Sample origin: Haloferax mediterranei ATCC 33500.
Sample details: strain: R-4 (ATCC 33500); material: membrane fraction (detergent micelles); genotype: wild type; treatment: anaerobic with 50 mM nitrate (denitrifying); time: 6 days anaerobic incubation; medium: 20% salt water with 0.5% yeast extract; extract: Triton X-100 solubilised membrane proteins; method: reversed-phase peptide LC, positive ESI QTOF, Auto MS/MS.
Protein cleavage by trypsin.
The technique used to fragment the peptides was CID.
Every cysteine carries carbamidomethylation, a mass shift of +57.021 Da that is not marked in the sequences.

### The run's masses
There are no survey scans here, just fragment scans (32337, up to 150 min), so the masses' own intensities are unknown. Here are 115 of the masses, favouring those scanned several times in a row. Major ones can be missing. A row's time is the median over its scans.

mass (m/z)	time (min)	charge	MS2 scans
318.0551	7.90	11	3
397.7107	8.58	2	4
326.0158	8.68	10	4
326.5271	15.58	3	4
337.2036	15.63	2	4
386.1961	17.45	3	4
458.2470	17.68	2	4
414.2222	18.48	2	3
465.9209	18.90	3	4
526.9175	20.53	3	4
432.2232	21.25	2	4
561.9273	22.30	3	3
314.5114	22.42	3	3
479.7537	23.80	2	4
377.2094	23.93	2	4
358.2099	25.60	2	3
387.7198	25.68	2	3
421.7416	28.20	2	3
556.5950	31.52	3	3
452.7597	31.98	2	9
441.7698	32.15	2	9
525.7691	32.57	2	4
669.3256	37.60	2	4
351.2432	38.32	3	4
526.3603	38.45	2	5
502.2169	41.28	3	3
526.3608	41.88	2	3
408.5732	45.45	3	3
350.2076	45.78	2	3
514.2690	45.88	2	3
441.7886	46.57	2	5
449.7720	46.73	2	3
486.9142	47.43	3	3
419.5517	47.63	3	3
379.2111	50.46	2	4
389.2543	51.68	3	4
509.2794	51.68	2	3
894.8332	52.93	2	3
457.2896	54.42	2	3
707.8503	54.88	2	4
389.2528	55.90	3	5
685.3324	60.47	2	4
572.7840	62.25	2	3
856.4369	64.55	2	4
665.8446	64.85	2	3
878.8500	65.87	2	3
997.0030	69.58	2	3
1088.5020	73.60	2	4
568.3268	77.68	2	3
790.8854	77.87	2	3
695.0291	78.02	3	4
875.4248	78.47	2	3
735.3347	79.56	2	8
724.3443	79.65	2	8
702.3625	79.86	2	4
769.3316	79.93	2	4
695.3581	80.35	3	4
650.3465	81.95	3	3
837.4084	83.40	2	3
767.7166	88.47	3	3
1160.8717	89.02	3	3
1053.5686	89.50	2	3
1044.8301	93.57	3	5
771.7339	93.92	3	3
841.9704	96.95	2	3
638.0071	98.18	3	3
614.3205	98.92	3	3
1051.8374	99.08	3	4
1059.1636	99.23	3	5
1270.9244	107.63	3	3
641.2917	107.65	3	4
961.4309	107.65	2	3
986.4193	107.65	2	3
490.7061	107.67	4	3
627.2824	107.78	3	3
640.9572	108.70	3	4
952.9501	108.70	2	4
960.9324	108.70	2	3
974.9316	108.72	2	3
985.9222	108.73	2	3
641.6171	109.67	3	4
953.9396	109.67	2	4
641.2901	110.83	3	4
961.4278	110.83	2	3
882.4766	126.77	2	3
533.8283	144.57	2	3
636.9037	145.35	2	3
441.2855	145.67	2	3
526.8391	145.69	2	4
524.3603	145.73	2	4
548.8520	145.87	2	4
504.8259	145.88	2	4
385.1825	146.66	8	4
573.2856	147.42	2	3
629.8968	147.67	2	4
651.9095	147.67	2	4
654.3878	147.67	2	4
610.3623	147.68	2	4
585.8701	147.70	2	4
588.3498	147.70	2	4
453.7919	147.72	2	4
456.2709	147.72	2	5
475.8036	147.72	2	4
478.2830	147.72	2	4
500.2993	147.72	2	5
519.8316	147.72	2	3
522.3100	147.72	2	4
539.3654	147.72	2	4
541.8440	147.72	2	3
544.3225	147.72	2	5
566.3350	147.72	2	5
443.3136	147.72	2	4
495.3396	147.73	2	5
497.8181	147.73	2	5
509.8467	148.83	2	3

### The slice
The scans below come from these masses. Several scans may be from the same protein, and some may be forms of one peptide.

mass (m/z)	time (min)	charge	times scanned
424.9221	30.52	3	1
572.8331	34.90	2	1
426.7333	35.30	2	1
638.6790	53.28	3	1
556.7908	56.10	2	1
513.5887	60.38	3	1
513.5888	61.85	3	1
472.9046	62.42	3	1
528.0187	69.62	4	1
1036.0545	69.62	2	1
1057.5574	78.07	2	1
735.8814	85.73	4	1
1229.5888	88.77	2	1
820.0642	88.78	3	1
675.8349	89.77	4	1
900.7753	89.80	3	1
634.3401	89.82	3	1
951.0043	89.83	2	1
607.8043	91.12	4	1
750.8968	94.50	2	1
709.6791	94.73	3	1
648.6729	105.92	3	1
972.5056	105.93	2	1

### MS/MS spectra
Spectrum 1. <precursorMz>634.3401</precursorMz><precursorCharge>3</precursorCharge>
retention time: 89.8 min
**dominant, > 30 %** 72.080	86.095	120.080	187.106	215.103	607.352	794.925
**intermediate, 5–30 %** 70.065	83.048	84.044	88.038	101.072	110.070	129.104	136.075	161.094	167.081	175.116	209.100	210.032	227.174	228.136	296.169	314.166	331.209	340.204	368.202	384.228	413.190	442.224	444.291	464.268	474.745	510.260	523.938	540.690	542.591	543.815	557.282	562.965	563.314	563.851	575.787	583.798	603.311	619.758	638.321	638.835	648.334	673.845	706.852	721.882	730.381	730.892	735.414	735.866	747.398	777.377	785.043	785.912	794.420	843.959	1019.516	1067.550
Leading candidate: DVVQLAAHNAFQYIGVR, 0.99
Source protein: Adhesin (znuA, I3R775)
Marked peaks: 72.080 is imm V | 84.044 is imm Q-NH3 | 86.095 is imm L/I | 88.038 is a1 | 110.070 is imm H | 120.080 is imm F | 136.075 is imm Y | 175.116 is y1 | 187.106 is a2 | 209.100 is internal-AH | 215.103 is b2 | 314.166 is b3 | 331.209 is y3 | 368.202 is y6 2+ | 442.224 is b4 | 444.291 is y4 | 474.745 is b9 2+ | 510.260 is b10 2+ | 583.798 is b11 2+ | 607.352 is y5 | 638.321 is y11 2+ | 638.835 is b12-H2O 2+ | 673.845 is y12 2+ | 721.882 is y13-NH3 2+ | 730.381 is y13 2+ | 735.414 is y6 | 777.377 is b14-NH3 2+ | 785.912 is b14 2+ | 794.420 is y14 2+ | 794.925 is y14 2+ isotope | 843.959 is y15 2+ | 1019.516 is b10 | 1067.550 is y9

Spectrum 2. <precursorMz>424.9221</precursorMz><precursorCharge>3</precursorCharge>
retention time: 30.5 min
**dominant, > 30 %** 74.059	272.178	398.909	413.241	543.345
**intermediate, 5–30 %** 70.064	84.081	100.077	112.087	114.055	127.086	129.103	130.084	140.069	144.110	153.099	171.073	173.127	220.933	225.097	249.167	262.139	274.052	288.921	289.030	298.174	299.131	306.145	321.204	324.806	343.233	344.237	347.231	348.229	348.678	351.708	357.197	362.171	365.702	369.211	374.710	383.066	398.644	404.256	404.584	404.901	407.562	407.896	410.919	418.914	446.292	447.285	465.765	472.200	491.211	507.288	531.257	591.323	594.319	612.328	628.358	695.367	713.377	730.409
Leading candidate: KITK[Carbamyl]DTPVTVK, 0.85
Source protein: Adhesin (znuA, I3R775)
Marked peaks: 70.064 is imm P | 74.059 is y1 2+ | 84.081 is imm K-NH3 | 129.103 is y1-H2O | 130.084 is y1-NH3 | 272.178 is y5 2+ | 298.174 is internal-TPV | 343.233 is b3 | 347.231 is y3 | 357.197 is b6-NH3 2+ | 365.702 is b6 2+ | 418.914 is p-H2O 3+ | 446.292 is y4 | 465.765 is y8 2+ | 507.288 is y9-H2O 2+ | 543.345 is y5 | 612.328 is b5-NH3 | 713.377 is b6-NH3 | 730.409 is b6

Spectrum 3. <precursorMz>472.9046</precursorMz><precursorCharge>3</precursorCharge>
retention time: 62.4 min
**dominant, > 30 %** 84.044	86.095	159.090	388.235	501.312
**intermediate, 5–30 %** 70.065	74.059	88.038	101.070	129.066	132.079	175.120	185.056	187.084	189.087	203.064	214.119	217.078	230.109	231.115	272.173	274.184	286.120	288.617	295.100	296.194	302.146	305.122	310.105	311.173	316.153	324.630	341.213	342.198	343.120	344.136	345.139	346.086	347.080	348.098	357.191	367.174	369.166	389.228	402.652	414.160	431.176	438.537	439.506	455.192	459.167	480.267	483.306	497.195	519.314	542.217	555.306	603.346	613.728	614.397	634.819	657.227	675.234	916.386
Leading candidate: DDDIDTQLINVR, 0.99
Source protein: Adhesin (znuA, I3R775)
Marked peaks: 74.059 is imm T | 84.044 is imm Q-NH3 | 86.095 is imm L/I | 88.038 is a1 | 101.070 is imm Q | 175.120 is y1 | 203.064 is a2 | 274.184 is y2 | 345.139 is internal-DTQ | 346.086 is b3 | 388.235 is y3 | 431.176 is a4 | 459.167 is b4 | 501.312 is y4 | 614.397 is y5 | 657.227 is b6-H2O | 675.234 is b6 | 916.386 is b8

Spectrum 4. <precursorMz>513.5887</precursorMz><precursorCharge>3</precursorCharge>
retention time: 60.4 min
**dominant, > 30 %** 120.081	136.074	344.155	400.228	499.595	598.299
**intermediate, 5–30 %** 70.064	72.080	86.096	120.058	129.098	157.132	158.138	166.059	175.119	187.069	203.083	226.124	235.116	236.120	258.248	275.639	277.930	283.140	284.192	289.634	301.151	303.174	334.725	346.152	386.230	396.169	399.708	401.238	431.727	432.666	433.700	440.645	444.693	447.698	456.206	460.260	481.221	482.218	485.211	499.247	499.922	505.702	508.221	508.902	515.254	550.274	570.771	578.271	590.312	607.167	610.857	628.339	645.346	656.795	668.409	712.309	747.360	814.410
Leading candidate: [Carbamyl]-GKDPHFWLDPQR, 0.80; alternatively GK[Carbamyl]DPHFWLDPQR, 0.05
Source protein: Adhesin (znuA, I3R775)
Marked peaks, assuming the first: 70.064 is imm P | 86.096 is imm L/I | 120.081 is imm F | 175.119 is y1 | 289.634 is b5 2+ | 303.174 is y2 | 344.155 is b3 | 400.228 is y3 | 447.698 is b7-NH3 2+ | 456.206 is b7 2+ | 515.254 is y4 | 550.274 is a5 | 578.271 is b5 | 598.299 is y9 2+ | 628.339 is y5 | 814.410 is y6

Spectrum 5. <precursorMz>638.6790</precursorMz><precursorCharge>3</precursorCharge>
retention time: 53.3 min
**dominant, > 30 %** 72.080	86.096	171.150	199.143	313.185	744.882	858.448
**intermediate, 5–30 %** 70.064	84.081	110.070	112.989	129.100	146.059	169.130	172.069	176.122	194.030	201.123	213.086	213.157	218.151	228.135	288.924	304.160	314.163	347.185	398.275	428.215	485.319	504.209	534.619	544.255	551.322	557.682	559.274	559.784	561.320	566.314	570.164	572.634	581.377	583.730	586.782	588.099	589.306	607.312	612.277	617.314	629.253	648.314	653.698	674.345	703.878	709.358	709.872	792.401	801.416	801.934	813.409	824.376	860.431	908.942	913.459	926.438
Leading candidate: VVNLAASGDVKPSDITEAK, 0.90
Source protein: Adhesin (znuA, I3R775)
Marked peaks: 70.064 is imm P | 72.080 is imm V | 84.081 is imm K-NH3 | 86.096 is imm L/I | 129.100 is y1-H2O | 171.150 is a2 | 199.143 is b2 | 201.123 is y2-NH3 | 218.151 is y2 | 228.135 is internal-NL | 313.185 is b3 | 551.322 is b6-NH3 | 561.320 is y5 | 709.358 is y14 2+ | 744.882 is y15 2+ | 801.416 is y16 2+ | 858.448 is y17 2+ | 860.431 is y8

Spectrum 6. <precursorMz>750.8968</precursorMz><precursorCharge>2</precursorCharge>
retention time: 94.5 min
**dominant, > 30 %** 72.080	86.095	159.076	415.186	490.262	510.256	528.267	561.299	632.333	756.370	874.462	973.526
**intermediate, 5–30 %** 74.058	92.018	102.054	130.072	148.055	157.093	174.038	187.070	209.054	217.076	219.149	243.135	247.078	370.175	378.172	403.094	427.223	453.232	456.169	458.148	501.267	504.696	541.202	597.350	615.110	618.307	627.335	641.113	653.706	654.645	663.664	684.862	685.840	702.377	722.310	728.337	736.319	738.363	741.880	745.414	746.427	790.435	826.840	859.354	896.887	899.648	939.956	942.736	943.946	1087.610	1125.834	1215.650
Leading candidate: EGVELVELAASLDR, 0.99
Source protein: Adhesin (znuA, I3R775)
Marked peaks: 72.080 is imm V | 86.095 is imm L/I | 102.054 is a1 | 159.076 is a2 | 187.070 is b2 | 243.135 is internal-EL | 415.186 is b4 | 490.262 is y4 | 510.256 is b5-H2O | 528.267 is b5 | 561.299 is y5 | 627.335 is b6 | 632.333 is y6 | 738.363 is b7-H2O | 741.880 is p-H2O 2+ | 745.414 is y7 | 756.370 is b7 | 874.462 is y8 | 973.526 is y9 | 1215.650 is y11

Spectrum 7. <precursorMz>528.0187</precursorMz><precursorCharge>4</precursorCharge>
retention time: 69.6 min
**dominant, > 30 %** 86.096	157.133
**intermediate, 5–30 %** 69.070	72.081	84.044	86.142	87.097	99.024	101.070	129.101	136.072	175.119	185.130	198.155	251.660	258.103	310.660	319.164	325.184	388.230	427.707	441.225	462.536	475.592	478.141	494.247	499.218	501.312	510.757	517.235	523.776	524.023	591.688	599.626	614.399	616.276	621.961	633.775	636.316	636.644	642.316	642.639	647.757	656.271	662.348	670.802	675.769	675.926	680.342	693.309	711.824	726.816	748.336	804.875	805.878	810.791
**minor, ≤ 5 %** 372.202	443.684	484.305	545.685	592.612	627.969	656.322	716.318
Leading candidate: AIQTLKDDDIDTQLINVR with a calcium ion in place of two protons (+37.947 Da); the site is not settled, 0.40
Source protein: Adhesin (znuA, I3R775), if the peptide is right
Marked peaks: 72.081 is imm V | 84.044 is imm Q-NH3 | 86.096 is imm L/I | 101.070 is imm Q | 157.133 is a2 | 175.119 is y1 | 185.130 is b2 | 388.230 is y3 | 501.312 is y4 | 599.626 is y15 3+ | 614.399 is y5 | 633.775 is b11 2+ | 642.316 is y16 3+ | 748.336 is b13 2+ | 804.875 is b14 2+

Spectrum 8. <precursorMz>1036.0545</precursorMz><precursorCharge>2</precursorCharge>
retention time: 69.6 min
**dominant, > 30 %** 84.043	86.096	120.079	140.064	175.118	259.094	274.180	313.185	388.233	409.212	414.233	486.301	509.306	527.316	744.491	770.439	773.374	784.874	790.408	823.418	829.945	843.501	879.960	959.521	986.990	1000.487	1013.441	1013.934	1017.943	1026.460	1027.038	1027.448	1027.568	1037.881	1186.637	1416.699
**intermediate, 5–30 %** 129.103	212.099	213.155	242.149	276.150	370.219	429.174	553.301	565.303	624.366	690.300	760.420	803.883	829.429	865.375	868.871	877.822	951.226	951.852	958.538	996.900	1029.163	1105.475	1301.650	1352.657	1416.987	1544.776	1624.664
Against scan 3, this peptide measures about 654.40 Da heavier. The peaks in common include scan 3's y1 and y3. Shifted by that mass: that scan's b3 to 1000.487 (b9 here).
Leading candidate: AIQTLKDDDIDTQLINVR, 0.99
Source protein: Adhesin (znuA, I3R775)
Marked peaks: 84.043 is imm Q-NH3 | 86.096 is imm L/I | 175.118 is y1 | 313.185 is b3 | 370.219 is y3-H2O | 388.233 is y3 | 414.233 is b4 | 509.306 is b5-H2O | 527.316 is b5 | 770.439 is b7 | 829.429 is y14 2+ | 843.501 is y7 | 879.960 is y15 2+ | 958.538 is y8 | 1000.487 is b9 | 1027.038 is p-H2O 2+ | 1186.637 is y10 | 1301.650 is y11 | 1416.699 is y12 | 1544.776 is y13

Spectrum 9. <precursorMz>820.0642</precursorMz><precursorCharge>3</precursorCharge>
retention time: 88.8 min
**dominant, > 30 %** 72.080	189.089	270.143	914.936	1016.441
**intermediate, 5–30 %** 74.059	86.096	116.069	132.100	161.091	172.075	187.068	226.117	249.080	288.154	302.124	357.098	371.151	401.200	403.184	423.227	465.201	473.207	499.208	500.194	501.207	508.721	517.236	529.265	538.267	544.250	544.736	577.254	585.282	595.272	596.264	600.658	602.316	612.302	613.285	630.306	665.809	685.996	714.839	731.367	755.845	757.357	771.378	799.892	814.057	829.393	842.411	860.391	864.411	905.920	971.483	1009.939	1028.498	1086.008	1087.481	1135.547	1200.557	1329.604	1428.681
Leading candidate: TSVDNITEGLVELAPDHEDTFR, 0.99
Source protein: Adhesin (znuA, I3R775)
Marked peaks: 72.080 is imm V | 74.059 is a1 | 86.096 is imm L/I | 161.091 is a2 | 189.089 is b2 | 270.143 is b3-H2O | 288.154 is b3 | 401.200 is internal-ITEG | 403.184 is b4 | 423.227 is y3 | 499.208 is b5-H2O | 500.194 is b5-NH3 | 508.721 is y8 2+ | 517.236 is b5 | 538.267 is y4 | 544.250 is y9 2+ | 602.316 is a6 | 612.302 is b6-H2O | 613.285 is b6-NH3 | 630.306 is b6 | 714.839 is y12 2+ | 731.367 is b7 | 771.378 is y13 2+ | 799.892 is y14 2+ | 814.057 is p-H2O 3+ | 860.391 is b8 | 864.411 is y15 2+ | 905.920 is y16-H2O 2+ | 914.936 is y16 2+ | 971.483 is y17 2+ | 1016.441 is y8 | 1028.498 is y18 2+ | 1086.008 is y19 2+ | 1087.481 is y9 | 1135.547 is y20 2+ | 1200.557 is y10 | 1329.604 is y11 | 1428.681 is y12

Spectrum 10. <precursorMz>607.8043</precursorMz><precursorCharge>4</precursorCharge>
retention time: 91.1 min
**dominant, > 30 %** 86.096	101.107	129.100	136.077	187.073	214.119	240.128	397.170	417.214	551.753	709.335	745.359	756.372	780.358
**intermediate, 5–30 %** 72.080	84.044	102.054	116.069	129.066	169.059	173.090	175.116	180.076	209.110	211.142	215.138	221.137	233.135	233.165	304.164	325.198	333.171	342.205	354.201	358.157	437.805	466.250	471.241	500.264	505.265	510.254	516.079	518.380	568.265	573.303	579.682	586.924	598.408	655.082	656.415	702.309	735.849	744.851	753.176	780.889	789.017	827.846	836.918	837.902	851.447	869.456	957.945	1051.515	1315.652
Leading candidate: EGVELVELAASLDRDEEGVGQGR, 0.90
Source protein: Adhesin (znuA, I3R775)
Marked peaks: 72.080 is imm V | 84.044 is imm E-H2O | 86.096 is imm L/I | 102.054 is a1 | 169.059 is b2-H2O | 175.116 is y1 | 187.073 is b2 | 209.110 is y4 2+ | 214.119 is internal-GVG | 397.170 is b4-H2O | 417.214 is y4 | 471.241 is internal-ELVE | 510.254 is b5-H2O | 551.753 is y10 2+ | 573.303 is y6 | 709.335 is y13 2+ | 735.849 is y14-H2O 2+ | 744.851 is y14 2+ | 756.372 is b7 | 780.358 is y15 2+ | 836.918 is y16 2+ | 851.447 is b8-H2O | 869.456 is b8

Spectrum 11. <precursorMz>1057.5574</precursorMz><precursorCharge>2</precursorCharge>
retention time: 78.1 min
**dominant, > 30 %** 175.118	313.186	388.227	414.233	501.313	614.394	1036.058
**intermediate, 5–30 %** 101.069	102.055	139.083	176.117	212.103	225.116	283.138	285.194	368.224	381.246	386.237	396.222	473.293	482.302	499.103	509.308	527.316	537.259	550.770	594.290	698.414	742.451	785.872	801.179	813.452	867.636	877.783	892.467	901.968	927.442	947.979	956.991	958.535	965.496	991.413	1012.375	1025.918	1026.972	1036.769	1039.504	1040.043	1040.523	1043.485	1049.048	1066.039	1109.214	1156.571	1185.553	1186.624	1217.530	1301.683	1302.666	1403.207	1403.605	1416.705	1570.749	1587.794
Compared with scan 8, the neutral mass is about 43.01 Da heavier. Recurring here: scan 8's b3, b4, b5, y1, y3, y8, y10 and y12. Shifted by that mass: that scan's b7 to 813.452, b9 to 1043.485, y13 to 1587.794.
Leading candidate: AIQTLK[Carbamyl]DDDIDTQLINVR, 0.90
Source protein: Adhesin (znuA, I3R775)
Marked peaks: 175.118 is y1 | 285.194 is a3 | 313.186 is b3 | 386.237 is a4 | 388.227 is y3 | 396.222 is b4-H2O | 414.233 is b4 | 501.313 is y4 | 509.308 is b5-H2O | 527.316 is b5 | 614.394 is y5 | 698.414 is b6 | 742.451 is y6 | 813.452 is b7 | 892.467 is y15-H2O 2+ | 956.991 is y16-NH3 2+ | 958.535 is y8 | 965.496 is y16 2+ | 1043.485 is b9 | 1049.048 is p-NH3 2+ | 1156.571 is b10 | 1186.624 is y10 | 1301.683 is y11 | 1416.705 is y12 | 1570.749 is y13-NH3 | 1587.794 is y13

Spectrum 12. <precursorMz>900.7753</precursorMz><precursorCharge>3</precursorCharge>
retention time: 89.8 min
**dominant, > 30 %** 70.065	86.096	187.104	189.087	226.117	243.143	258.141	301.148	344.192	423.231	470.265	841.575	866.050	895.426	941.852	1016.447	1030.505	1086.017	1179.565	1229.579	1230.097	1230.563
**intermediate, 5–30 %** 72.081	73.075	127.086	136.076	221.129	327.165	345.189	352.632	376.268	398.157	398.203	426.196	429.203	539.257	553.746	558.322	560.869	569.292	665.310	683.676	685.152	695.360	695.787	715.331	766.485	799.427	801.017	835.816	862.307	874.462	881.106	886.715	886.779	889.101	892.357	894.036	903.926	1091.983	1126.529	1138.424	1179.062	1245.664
Leading candidate: AK[Carbamyl]TSVDNITEGLVELAPDHEDTFR, 0.35
Source protein: Adhesin (znuA, I3R775), if the peptide is right
Marked peaks: 70.065 is imm P | 72.081 is imm V | 86.096 is imm L/I | 226.117 is b2-NH3 | 243.143 is b2 | 327.165 is b3-NH3 | 344.192 is b3 | 423.231 is y3 | 665.310 is y11 2+ | 1016.447 is y8 | 1086.017 is y19 2+ | 1126.529 is y20-H2O 2+ | 1179.062 is y21 2+ | 1229.579 is y22 2+

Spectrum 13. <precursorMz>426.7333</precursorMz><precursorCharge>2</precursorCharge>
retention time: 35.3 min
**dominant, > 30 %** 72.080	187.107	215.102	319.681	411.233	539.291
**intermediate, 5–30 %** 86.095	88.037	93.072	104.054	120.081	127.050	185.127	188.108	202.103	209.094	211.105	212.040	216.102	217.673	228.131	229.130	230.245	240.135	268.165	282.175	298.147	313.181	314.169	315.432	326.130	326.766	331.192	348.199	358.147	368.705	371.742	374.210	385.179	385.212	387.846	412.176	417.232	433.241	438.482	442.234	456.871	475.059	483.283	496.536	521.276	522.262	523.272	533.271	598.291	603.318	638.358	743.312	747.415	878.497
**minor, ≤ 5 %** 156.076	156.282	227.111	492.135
Against scan 1, this peptide measures about 1048.55 Da lighter. Shared peaks include that scan's b2, b3 and b4. Moved by the same mass, divided by the ion's charge: that scan's y15 2+ to 319.681 (y6 2+ here).
Leading candidate: DVVQLAAH, 0.99
Source protein: Adhesin (znuA, I3R775)
Marked peaks: 72.080 is imm V | 86.095 is imm L/I | 156.076 is y1 | 185.127 is internal-LA | 187.107 is a2 | 215.102 is b2 | 227.111 is y2 | 228.131 is internal-VQ | 298.147 is y3 | 314.169 is b3 | 319.681 is y6 2+ | 411.233 is y4 | 442.234 is b4 | 522.262 is y5-NH3 | 539.291 is y5 | 638.358 is y6

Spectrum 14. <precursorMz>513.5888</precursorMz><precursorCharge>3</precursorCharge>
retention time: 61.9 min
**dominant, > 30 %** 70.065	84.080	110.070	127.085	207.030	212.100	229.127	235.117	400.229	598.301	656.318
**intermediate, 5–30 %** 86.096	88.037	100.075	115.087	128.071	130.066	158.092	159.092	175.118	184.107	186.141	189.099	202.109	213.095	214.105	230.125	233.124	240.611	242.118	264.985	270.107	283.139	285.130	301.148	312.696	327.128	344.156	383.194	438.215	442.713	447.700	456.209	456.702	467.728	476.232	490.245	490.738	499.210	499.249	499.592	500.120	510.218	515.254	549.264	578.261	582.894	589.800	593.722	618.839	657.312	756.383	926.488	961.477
Leading candidate: [Carbamyl]-GKDPHFWLDPQR, 0.50; alternatively GK[Carbamyl]DPHFWLDPQR, 0.35
Source protein: Adhesin (znuA, I3R775)
Marked peaks, assuming the first: 70.065 is imm P | 84.080 is imm K-NH3 | 86.096 is imm L/I | 88.037 is imm D | 110.070 is imm H | 158.092 is y1-NH3 | 159.092 is imm W | 175.118 is y1 | 212.100 is b2-NH3 | 229.127 is b2 | 327.128 is b3-NH3 | 344.156 is b3 | 400.229 is y3 | 447.700 is b7-NH3 2+ | 456.209 is b7 2+ | 515.254 is y4 | 578.261 is b5 | 598.301 is y9 2+ | 961.477 is y7

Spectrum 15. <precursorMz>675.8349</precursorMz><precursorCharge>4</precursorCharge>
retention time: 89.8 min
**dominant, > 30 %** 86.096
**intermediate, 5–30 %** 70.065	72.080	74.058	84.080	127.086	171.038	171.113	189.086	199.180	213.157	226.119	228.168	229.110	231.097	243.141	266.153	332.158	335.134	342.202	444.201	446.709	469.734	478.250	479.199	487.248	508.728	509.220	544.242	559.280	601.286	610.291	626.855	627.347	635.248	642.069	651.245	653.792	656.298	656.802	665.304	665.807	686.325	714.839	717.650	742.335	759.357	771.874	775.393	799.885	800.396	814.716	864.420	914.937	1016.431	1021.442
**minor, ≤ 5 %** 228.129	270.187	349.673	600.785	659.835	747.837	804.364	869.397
Leading candidate: AK[Carbamyl]TSVDNITEGLVELAPDHEDTFR, 0.25; alternatively [Carbamyl]-AKTSVDNITEGLVELAPDHEDTFR, 0.10
Source protein: Adhesin (znuA, I3R775), if the peptide is right
Marked peaks, assuming the first: 70.065 is imm P | 72.080 is imm V | 74.058 is imm T | 86.096 is imm L/I | 171.113 is internal-GL | 189.086 is internal-TS | 213.157 is internal-LV | 226.119 is b2-NH3 | 231.097 is internal-TE | 243.141 is b2 | 342.202 is internal-LVE | 478.250 is b9-H2O 2+ | 487.248 is b9 2+ | 508.728 is y8 2+ | 544.242 is y9 2+ | 600.785 is y10 2+ | 610.291 is y16 3+ | 656.298 is y11-H2O 2+ | 656.802 is y11-NH3 2+ | 665.304 is y11 2+ | 665.807 is y11 2+ isotope | 714.839 is y12 2+ | 742.335 is b7-NH3 | 759.357 is b7 | 799.885 is y14 2+ | 804.364 is y6 | 864.420 is y15 2+ | 914.937 is y16 2+ | 1016.431 is y8

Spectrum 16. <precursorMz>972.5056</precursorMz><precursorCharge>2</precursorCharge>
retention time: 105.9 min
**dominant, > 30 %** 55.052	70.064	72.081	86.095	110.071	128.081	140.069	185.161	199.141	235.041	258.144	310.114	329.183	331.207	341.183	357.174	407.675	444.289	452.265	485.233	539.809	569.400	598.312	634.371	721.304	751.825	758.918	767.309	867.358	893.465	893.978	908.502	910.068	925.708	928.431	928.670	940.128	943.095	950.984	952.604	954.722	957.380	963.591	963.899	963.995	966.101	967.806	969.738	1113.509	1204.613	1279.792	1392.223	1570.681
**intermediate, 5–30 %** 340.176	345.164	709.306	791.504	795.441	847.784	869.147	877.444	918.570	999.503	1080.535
Leading candidate: no confident match

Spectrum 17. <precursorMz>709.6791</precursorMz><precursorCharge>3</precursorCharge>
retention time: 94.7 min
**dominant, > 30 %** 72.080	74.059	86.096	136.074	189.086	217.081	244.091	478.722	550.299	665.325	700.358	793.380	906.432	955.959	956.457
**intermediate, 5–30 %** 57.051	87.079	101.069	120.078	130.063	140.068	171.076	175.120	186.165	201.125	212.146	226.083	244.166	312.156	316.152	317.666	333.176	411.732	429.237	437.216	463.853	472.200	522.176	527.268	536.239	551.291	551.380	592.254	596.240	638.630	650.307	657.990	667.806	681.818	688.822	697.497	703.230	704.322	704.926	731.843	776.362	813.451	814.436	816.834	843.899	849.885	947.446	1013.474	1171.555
Leading candidate: TDVLDRIDQDYQDIFDR, 0.90
Source protein: Adhesin (znuA, I3R775)
Marked peaks: 72.080 is imm V | 74.059 is a1 | 86.096 is imm L/I | 101.069 is imm Q | 120.078 is imm F | 136.074 is imm Y | 175.120 is y1 | 189.086 is a2 | 217.081 is b2 | 244.091 is internal-DQ | 316.152 is b3 | 429.237 is b4 | 437.216 is y3 | 472.200 is internal-IDQD | 478.722 is y7 2+ | 536.239 is y8 2+ | 550.299 is y4 | 665.325 is y5 | 667.806 is b11 2+ | 700.358 is b6 | 731.843 is b12 2+ | 776.362 is y6-NH3 | 793.380 is y6 | 813.451 is b7 | 849.885 is y13 2+ | 906.432 is y14 2+ | 947.446 is y15-NH3 2+ | 955.959 is y15 2+ | 956.457 is y7 | 1013.474 is y16 2+ | 1171.555 is b10

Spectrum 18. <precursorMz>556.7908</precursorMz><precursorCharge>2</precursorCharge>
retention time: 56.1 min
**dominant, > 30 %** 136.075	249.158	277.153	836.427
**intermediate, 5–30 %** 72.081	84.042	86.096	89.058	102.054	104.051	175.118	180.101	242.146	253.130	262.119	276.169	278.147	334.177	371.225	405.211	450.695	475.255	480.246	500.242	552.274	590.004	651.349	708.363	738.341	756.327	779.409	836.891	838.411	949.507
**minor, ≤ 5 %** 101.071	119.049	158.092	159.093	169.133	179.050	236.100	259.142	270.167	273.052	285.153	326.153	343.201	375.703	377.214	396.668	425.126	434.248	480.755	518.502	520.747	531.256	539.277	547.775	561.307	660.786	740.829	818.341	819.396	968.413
Leading candidate: YIGAGVFETR, 0.99
Source protein: Adhesin (znuA, I3R775)
Marked peaks: 72.081 is imm V | 86.096 is imm L/I | 102.054 is imm E | 136.075 is imm Y | 158.092 is y1-NH3 | 175.118 is y1 | 249.158 is a2 | 259.142 is b2-H2O | 276.169 is y2 | 277.153 is b2 | 285.153 is internal-GAGV | 334.177 is b3 | 377.214 is a4 | 405.211 is b4 | 475.255 is y9 2+ | 547.775 is p-H2O 2+ | 552.274 is y4 | 561.307 is b6 | 651.349 is y5 | 708.363 is b7 | 779.409 is y7 | 819.396 is b8-H2O | 836.427 is y8 | 949.507 is y9

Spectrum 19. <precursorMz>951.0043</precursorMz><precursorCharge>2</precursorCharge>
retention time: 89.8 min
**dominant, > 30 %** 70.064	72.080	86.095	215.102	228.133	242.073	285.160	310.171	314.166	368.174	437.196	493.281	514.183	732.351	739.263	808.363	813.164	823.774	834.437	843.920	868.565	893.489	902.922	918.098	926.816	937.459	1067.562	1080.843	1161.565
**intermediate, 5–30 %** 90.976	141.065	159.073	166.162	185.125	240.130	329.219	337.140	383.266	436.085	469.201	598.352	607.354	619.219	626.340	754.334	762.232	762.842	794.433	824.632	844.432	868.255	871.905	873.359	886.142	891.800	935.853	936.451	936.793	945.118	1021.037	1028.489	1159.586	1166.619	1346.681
The same neutral mass as scan 1, at another charge and at about the same time. Shared peaks include scan 1's b2, b3, y5, y9 and y14 2+.
Leading candidate: DVVQLAAHNAFQYIGVR, 0.90
Source protein: Adhesin (znuA, I3R775)
Marked peaks: 72.080 is imm V | 86.095 is imm L/I | 215.102 is b2 | 314.166 is b3 | 598.352 is a6 | 607.354 is y5 | 626.340 is b6 | 794.433 is y14 2+ | 834.437 is b8 | 893.489 is y16 2+ | 1067.562 is y9 | 1346.681 is y12

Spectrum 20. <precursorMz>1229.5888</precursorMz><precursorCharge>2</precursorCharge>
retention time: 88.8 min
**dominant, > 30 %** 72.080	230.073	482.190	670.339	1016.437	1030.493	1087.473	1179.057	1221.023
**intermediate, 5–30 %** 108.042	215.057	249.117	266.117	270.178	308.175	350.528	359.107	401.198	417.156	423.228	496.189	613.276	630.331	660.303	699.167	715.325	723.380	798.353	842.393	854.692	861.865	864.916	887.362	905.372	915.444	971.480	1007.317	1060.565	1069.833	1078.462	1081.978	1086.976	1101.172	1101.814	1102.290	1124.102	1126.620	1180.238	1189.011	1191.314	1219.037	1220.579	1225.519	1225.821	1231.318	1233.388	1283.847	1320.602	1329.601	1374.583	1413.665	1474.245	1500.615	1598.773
The same neutral mass as scan 9, in a different charge state and at about the same time. Shared peaks include scan 9's y3, y8, y9, y11 and y17 2+.
Leading candidate: TSVDNITEGLVELAPDHEDTFR, 0.90
Source protein: Adhesin (znuA, I3R775)
Marked peaks: 72.080 is imm V | 270.178 is internal-GLV | 401.198 is internal-ITEG | 423.228 is y3 | 613.276 is b6-NH3 | 842.393 is b8-H2O | 971.480 is y17 2+ | 1016.437 is y8 | 1030.493 is b10 | 1087.473 is y9 | 1179.057 is y21 2+ | 1220.579 is p-H2O 2+ | 1329.601 is y11 | 1598.773 is y14

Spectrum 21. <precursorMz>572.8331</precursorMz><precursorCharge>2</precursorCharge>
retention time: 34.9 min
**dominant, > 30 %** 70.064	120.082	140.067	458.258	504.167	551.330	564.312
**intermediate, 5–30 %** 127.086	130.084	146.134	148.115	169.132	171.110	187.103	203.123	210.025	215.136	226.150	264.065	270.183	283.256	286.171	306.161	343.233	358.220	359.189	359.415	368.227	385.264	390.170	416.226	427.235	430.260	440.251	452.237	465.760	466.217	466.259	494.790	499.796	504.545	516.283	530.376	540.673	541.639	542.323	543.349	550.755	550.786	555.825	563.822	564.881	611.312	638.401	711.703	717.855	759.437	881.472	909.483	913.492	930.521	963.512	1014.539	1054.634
Leading candidate: ITK[Carbamyl]DTPVTVK, 0.25; alternatively ITKDTPVTVK[Carbamyl], 0.05
Source protein: Adhesin (znuA, I3R775), if the peptide is right
Marked peaks, assuming the first: 70.064 is imm P | 130.084 is y1-NH3 | 215.136 is b2 | 368.227 is b3-H2O | 465.760 is y8 2+ | 466.259 is y8 2+ isotope | 516.283 is y9 2+ | 543.349 is y5 | 563.822 is p-H2O 2+ | 564.312 is p-NH3 2+ | 759.437 is y7 | 881.472 is b8-H2O | 913.492 is y8-NH3 | 930.521 is y8 | 1014.539 is y9-NH3

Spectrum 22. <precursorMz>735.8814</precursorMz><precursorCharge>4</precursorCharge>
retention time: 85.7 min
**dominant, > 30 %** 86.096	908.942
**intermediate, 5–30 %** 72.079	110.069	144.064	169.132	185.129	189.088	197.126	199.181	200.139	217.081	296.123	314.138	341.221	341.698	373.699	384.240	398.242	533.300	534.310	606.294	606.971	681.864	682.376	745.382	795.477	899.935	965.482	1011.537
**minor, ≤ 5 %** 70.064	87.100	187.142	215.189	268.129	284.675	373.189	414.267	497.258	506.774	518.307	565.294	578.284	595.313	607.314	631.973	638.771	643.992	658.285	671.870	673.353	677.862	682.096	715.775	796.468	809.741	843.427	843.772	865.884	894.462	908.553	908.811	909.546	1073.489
Leading candidate: DTPVTVK[Carbamyl]NLIPTGLHGHGWEPDASVTR, 0.35
Source protein: Adhesin (znuA, I3R775), if the peptide is right
Marked peaks: 70.064 is imm P | 72.079 is imm V | 86.096 is imm L/I | 87.100 is imm L/I isotope | 110.069 is imm H | 169.132 is internal-PV-CO | 189.088 is a2 | 197.126 is internal-PV | 217.081 is b2 | 296.123 is b3-H2O | 314.138 is b3 | 373.189 is y7 2+ | 533.300 is y5 | 595.313 is b6-H2O | 606.294 is y17 3+ | 643.992 is y18 3+ | 681.864 is b13-NH3 2+ | 745.382 is y7 | 809.741 is y22 3+ | 843.427 is y23 3+ | 899.935 is y17-H2O 2+ | 908.811 is y25 3+ | 908.942 is y17 2+ | 965.482 is y18 2+ | 1011.537 is b9

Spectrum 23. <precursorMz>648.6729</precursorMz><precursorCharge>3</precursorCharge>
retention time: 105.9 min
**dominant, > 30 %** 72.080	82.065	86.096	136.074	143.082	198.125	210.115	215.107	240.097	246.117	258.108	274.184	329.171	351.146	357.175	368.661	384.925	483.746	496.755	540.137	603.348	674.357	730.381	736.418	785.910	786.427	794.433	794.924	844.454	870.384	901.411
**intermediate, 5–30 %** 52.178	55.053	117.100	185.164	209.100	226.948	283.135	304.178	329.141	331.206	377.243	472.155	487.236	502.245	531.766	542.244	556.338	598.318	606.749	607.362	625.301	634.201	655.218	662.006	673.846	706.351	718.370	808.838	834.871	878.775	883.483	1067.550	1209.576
Compared with scan 1, the neutral mass is about 43.00 Da heavier. Shared peaks include scan 1's y3, y5, y9, y12 2+, y13 2+ and y14 2+. Moved by the same mass, divided by the ion's charge: that scan's b2 to 258.108, b10 2+ to 531.766.
Leading candidate: [Carbamyl]-DVVQLAAHNAFQYIGVR, 0.85
Source protein: Adhesin (znuA, I3R775)
Marked peaks: 72.080 is imm V | 86.096 is imm L/I | 136.074 is imm Y | 240.097 is b2-H2O | 258.108 is b2 | 274.184 is y2 | 304.178 is y5 2+ | 331.206 is y3 | 357.175 is b3 | 487.236 is b9-H2O 2+ | 531.766 is b10 2+ | 598.318 is b5 | 607.362 is y5 | 673.846 is y12 2+ | 718.370 is y6-NH3 | 730.381 is y13 2+ | 785.910 is y14-NH3 2+ | 794.433 is y14 2+ | 1067.550 is y9 | 1209.576 is b11

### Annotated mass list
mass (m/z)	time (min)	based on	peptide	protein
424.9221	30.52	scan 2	KITK[Carbamyl]DTPVTVK	znuA
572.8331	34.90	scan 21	ITK[Carbamyl]DTPVTVK (only a guess)	znuA, if the peptide is right
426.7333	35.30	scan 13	DVVQLAAH	znuA
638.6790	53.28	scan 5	VVNLAASGDVKPSDITEAK	znuA
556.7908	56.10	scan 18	YIGAGVFETR	znuA
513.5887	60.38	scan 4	[Carbamyl]-GKDPHFWLDPQR (site uncertain)	znuA
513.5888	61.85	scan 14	[Carbamyl]-GKDPHFWLDPQR (site uncertain)	znuA
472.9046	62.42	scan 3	DDDIDTQLINVR	znuA
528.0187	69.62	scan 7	AIQTLKDDDIDTQLINVR with a calcium ion in place of two protons (+37.947 Da); the site is not settled (only a guess)	znuA, if the peptide is right
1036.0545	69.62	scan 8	AIQTLKDDDIDTQLINVR	znuA
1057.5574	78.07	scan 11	AIQTLK[Carbamyl]DDDIDTQLINVR	znuA
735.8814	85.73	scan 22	DTPVTVK[Carbamyl]NLIPTGLHGHGWEPDASVTR (only a guess)	znuA, if the peptide is right
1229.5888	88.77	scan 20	TSVDNITEGLVELAPDHEDTFR	znuA
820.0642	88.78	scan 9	TSVDNITEGLVELAPDHEDTFR	znuA
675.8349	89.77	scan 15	AK[Carbamyl]TSVDNITEGLVELAPDHEDTFR (only a guess)	znuA, if the peptide is right
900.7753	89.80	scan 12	AK[Carbamyl]TSVDNITEGLVELAPDHEDTFR (only a guess)	znuA, if the peptide is right
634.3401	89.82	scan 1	DVVQLAAHNAFQYIGVR	znuA
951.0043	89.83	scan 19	DVVQLAAHNAFQYIGVR	znuA
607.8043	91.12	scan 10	EGVELVELAASLDRDEEGVGQGR	znuA
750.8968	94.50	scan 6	EGVELVELAASLDR	znuA
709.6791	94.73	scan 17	TDVLDRIDQDYQDIFDR	znuA
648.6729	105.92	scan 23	[Carbamyl]-DVVQLAAHNAFQYIGVR	znuA
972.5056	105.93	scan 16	unlabelled	-

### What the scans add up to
- Scans 1, 2, 3, 4, 5, 6, 8, 9, 10, 11, 13, 14, 17, 18, 19, 20 and 23: 12 peptides of Adhesin (znuA, I3R775). These scans cover residues 68-78, 120-172, 175-196, 204-220, 224-240, 249-267 and 277-286 of its 358 residues. Scans 7, 12, 15, 21 and 22 may belong here too.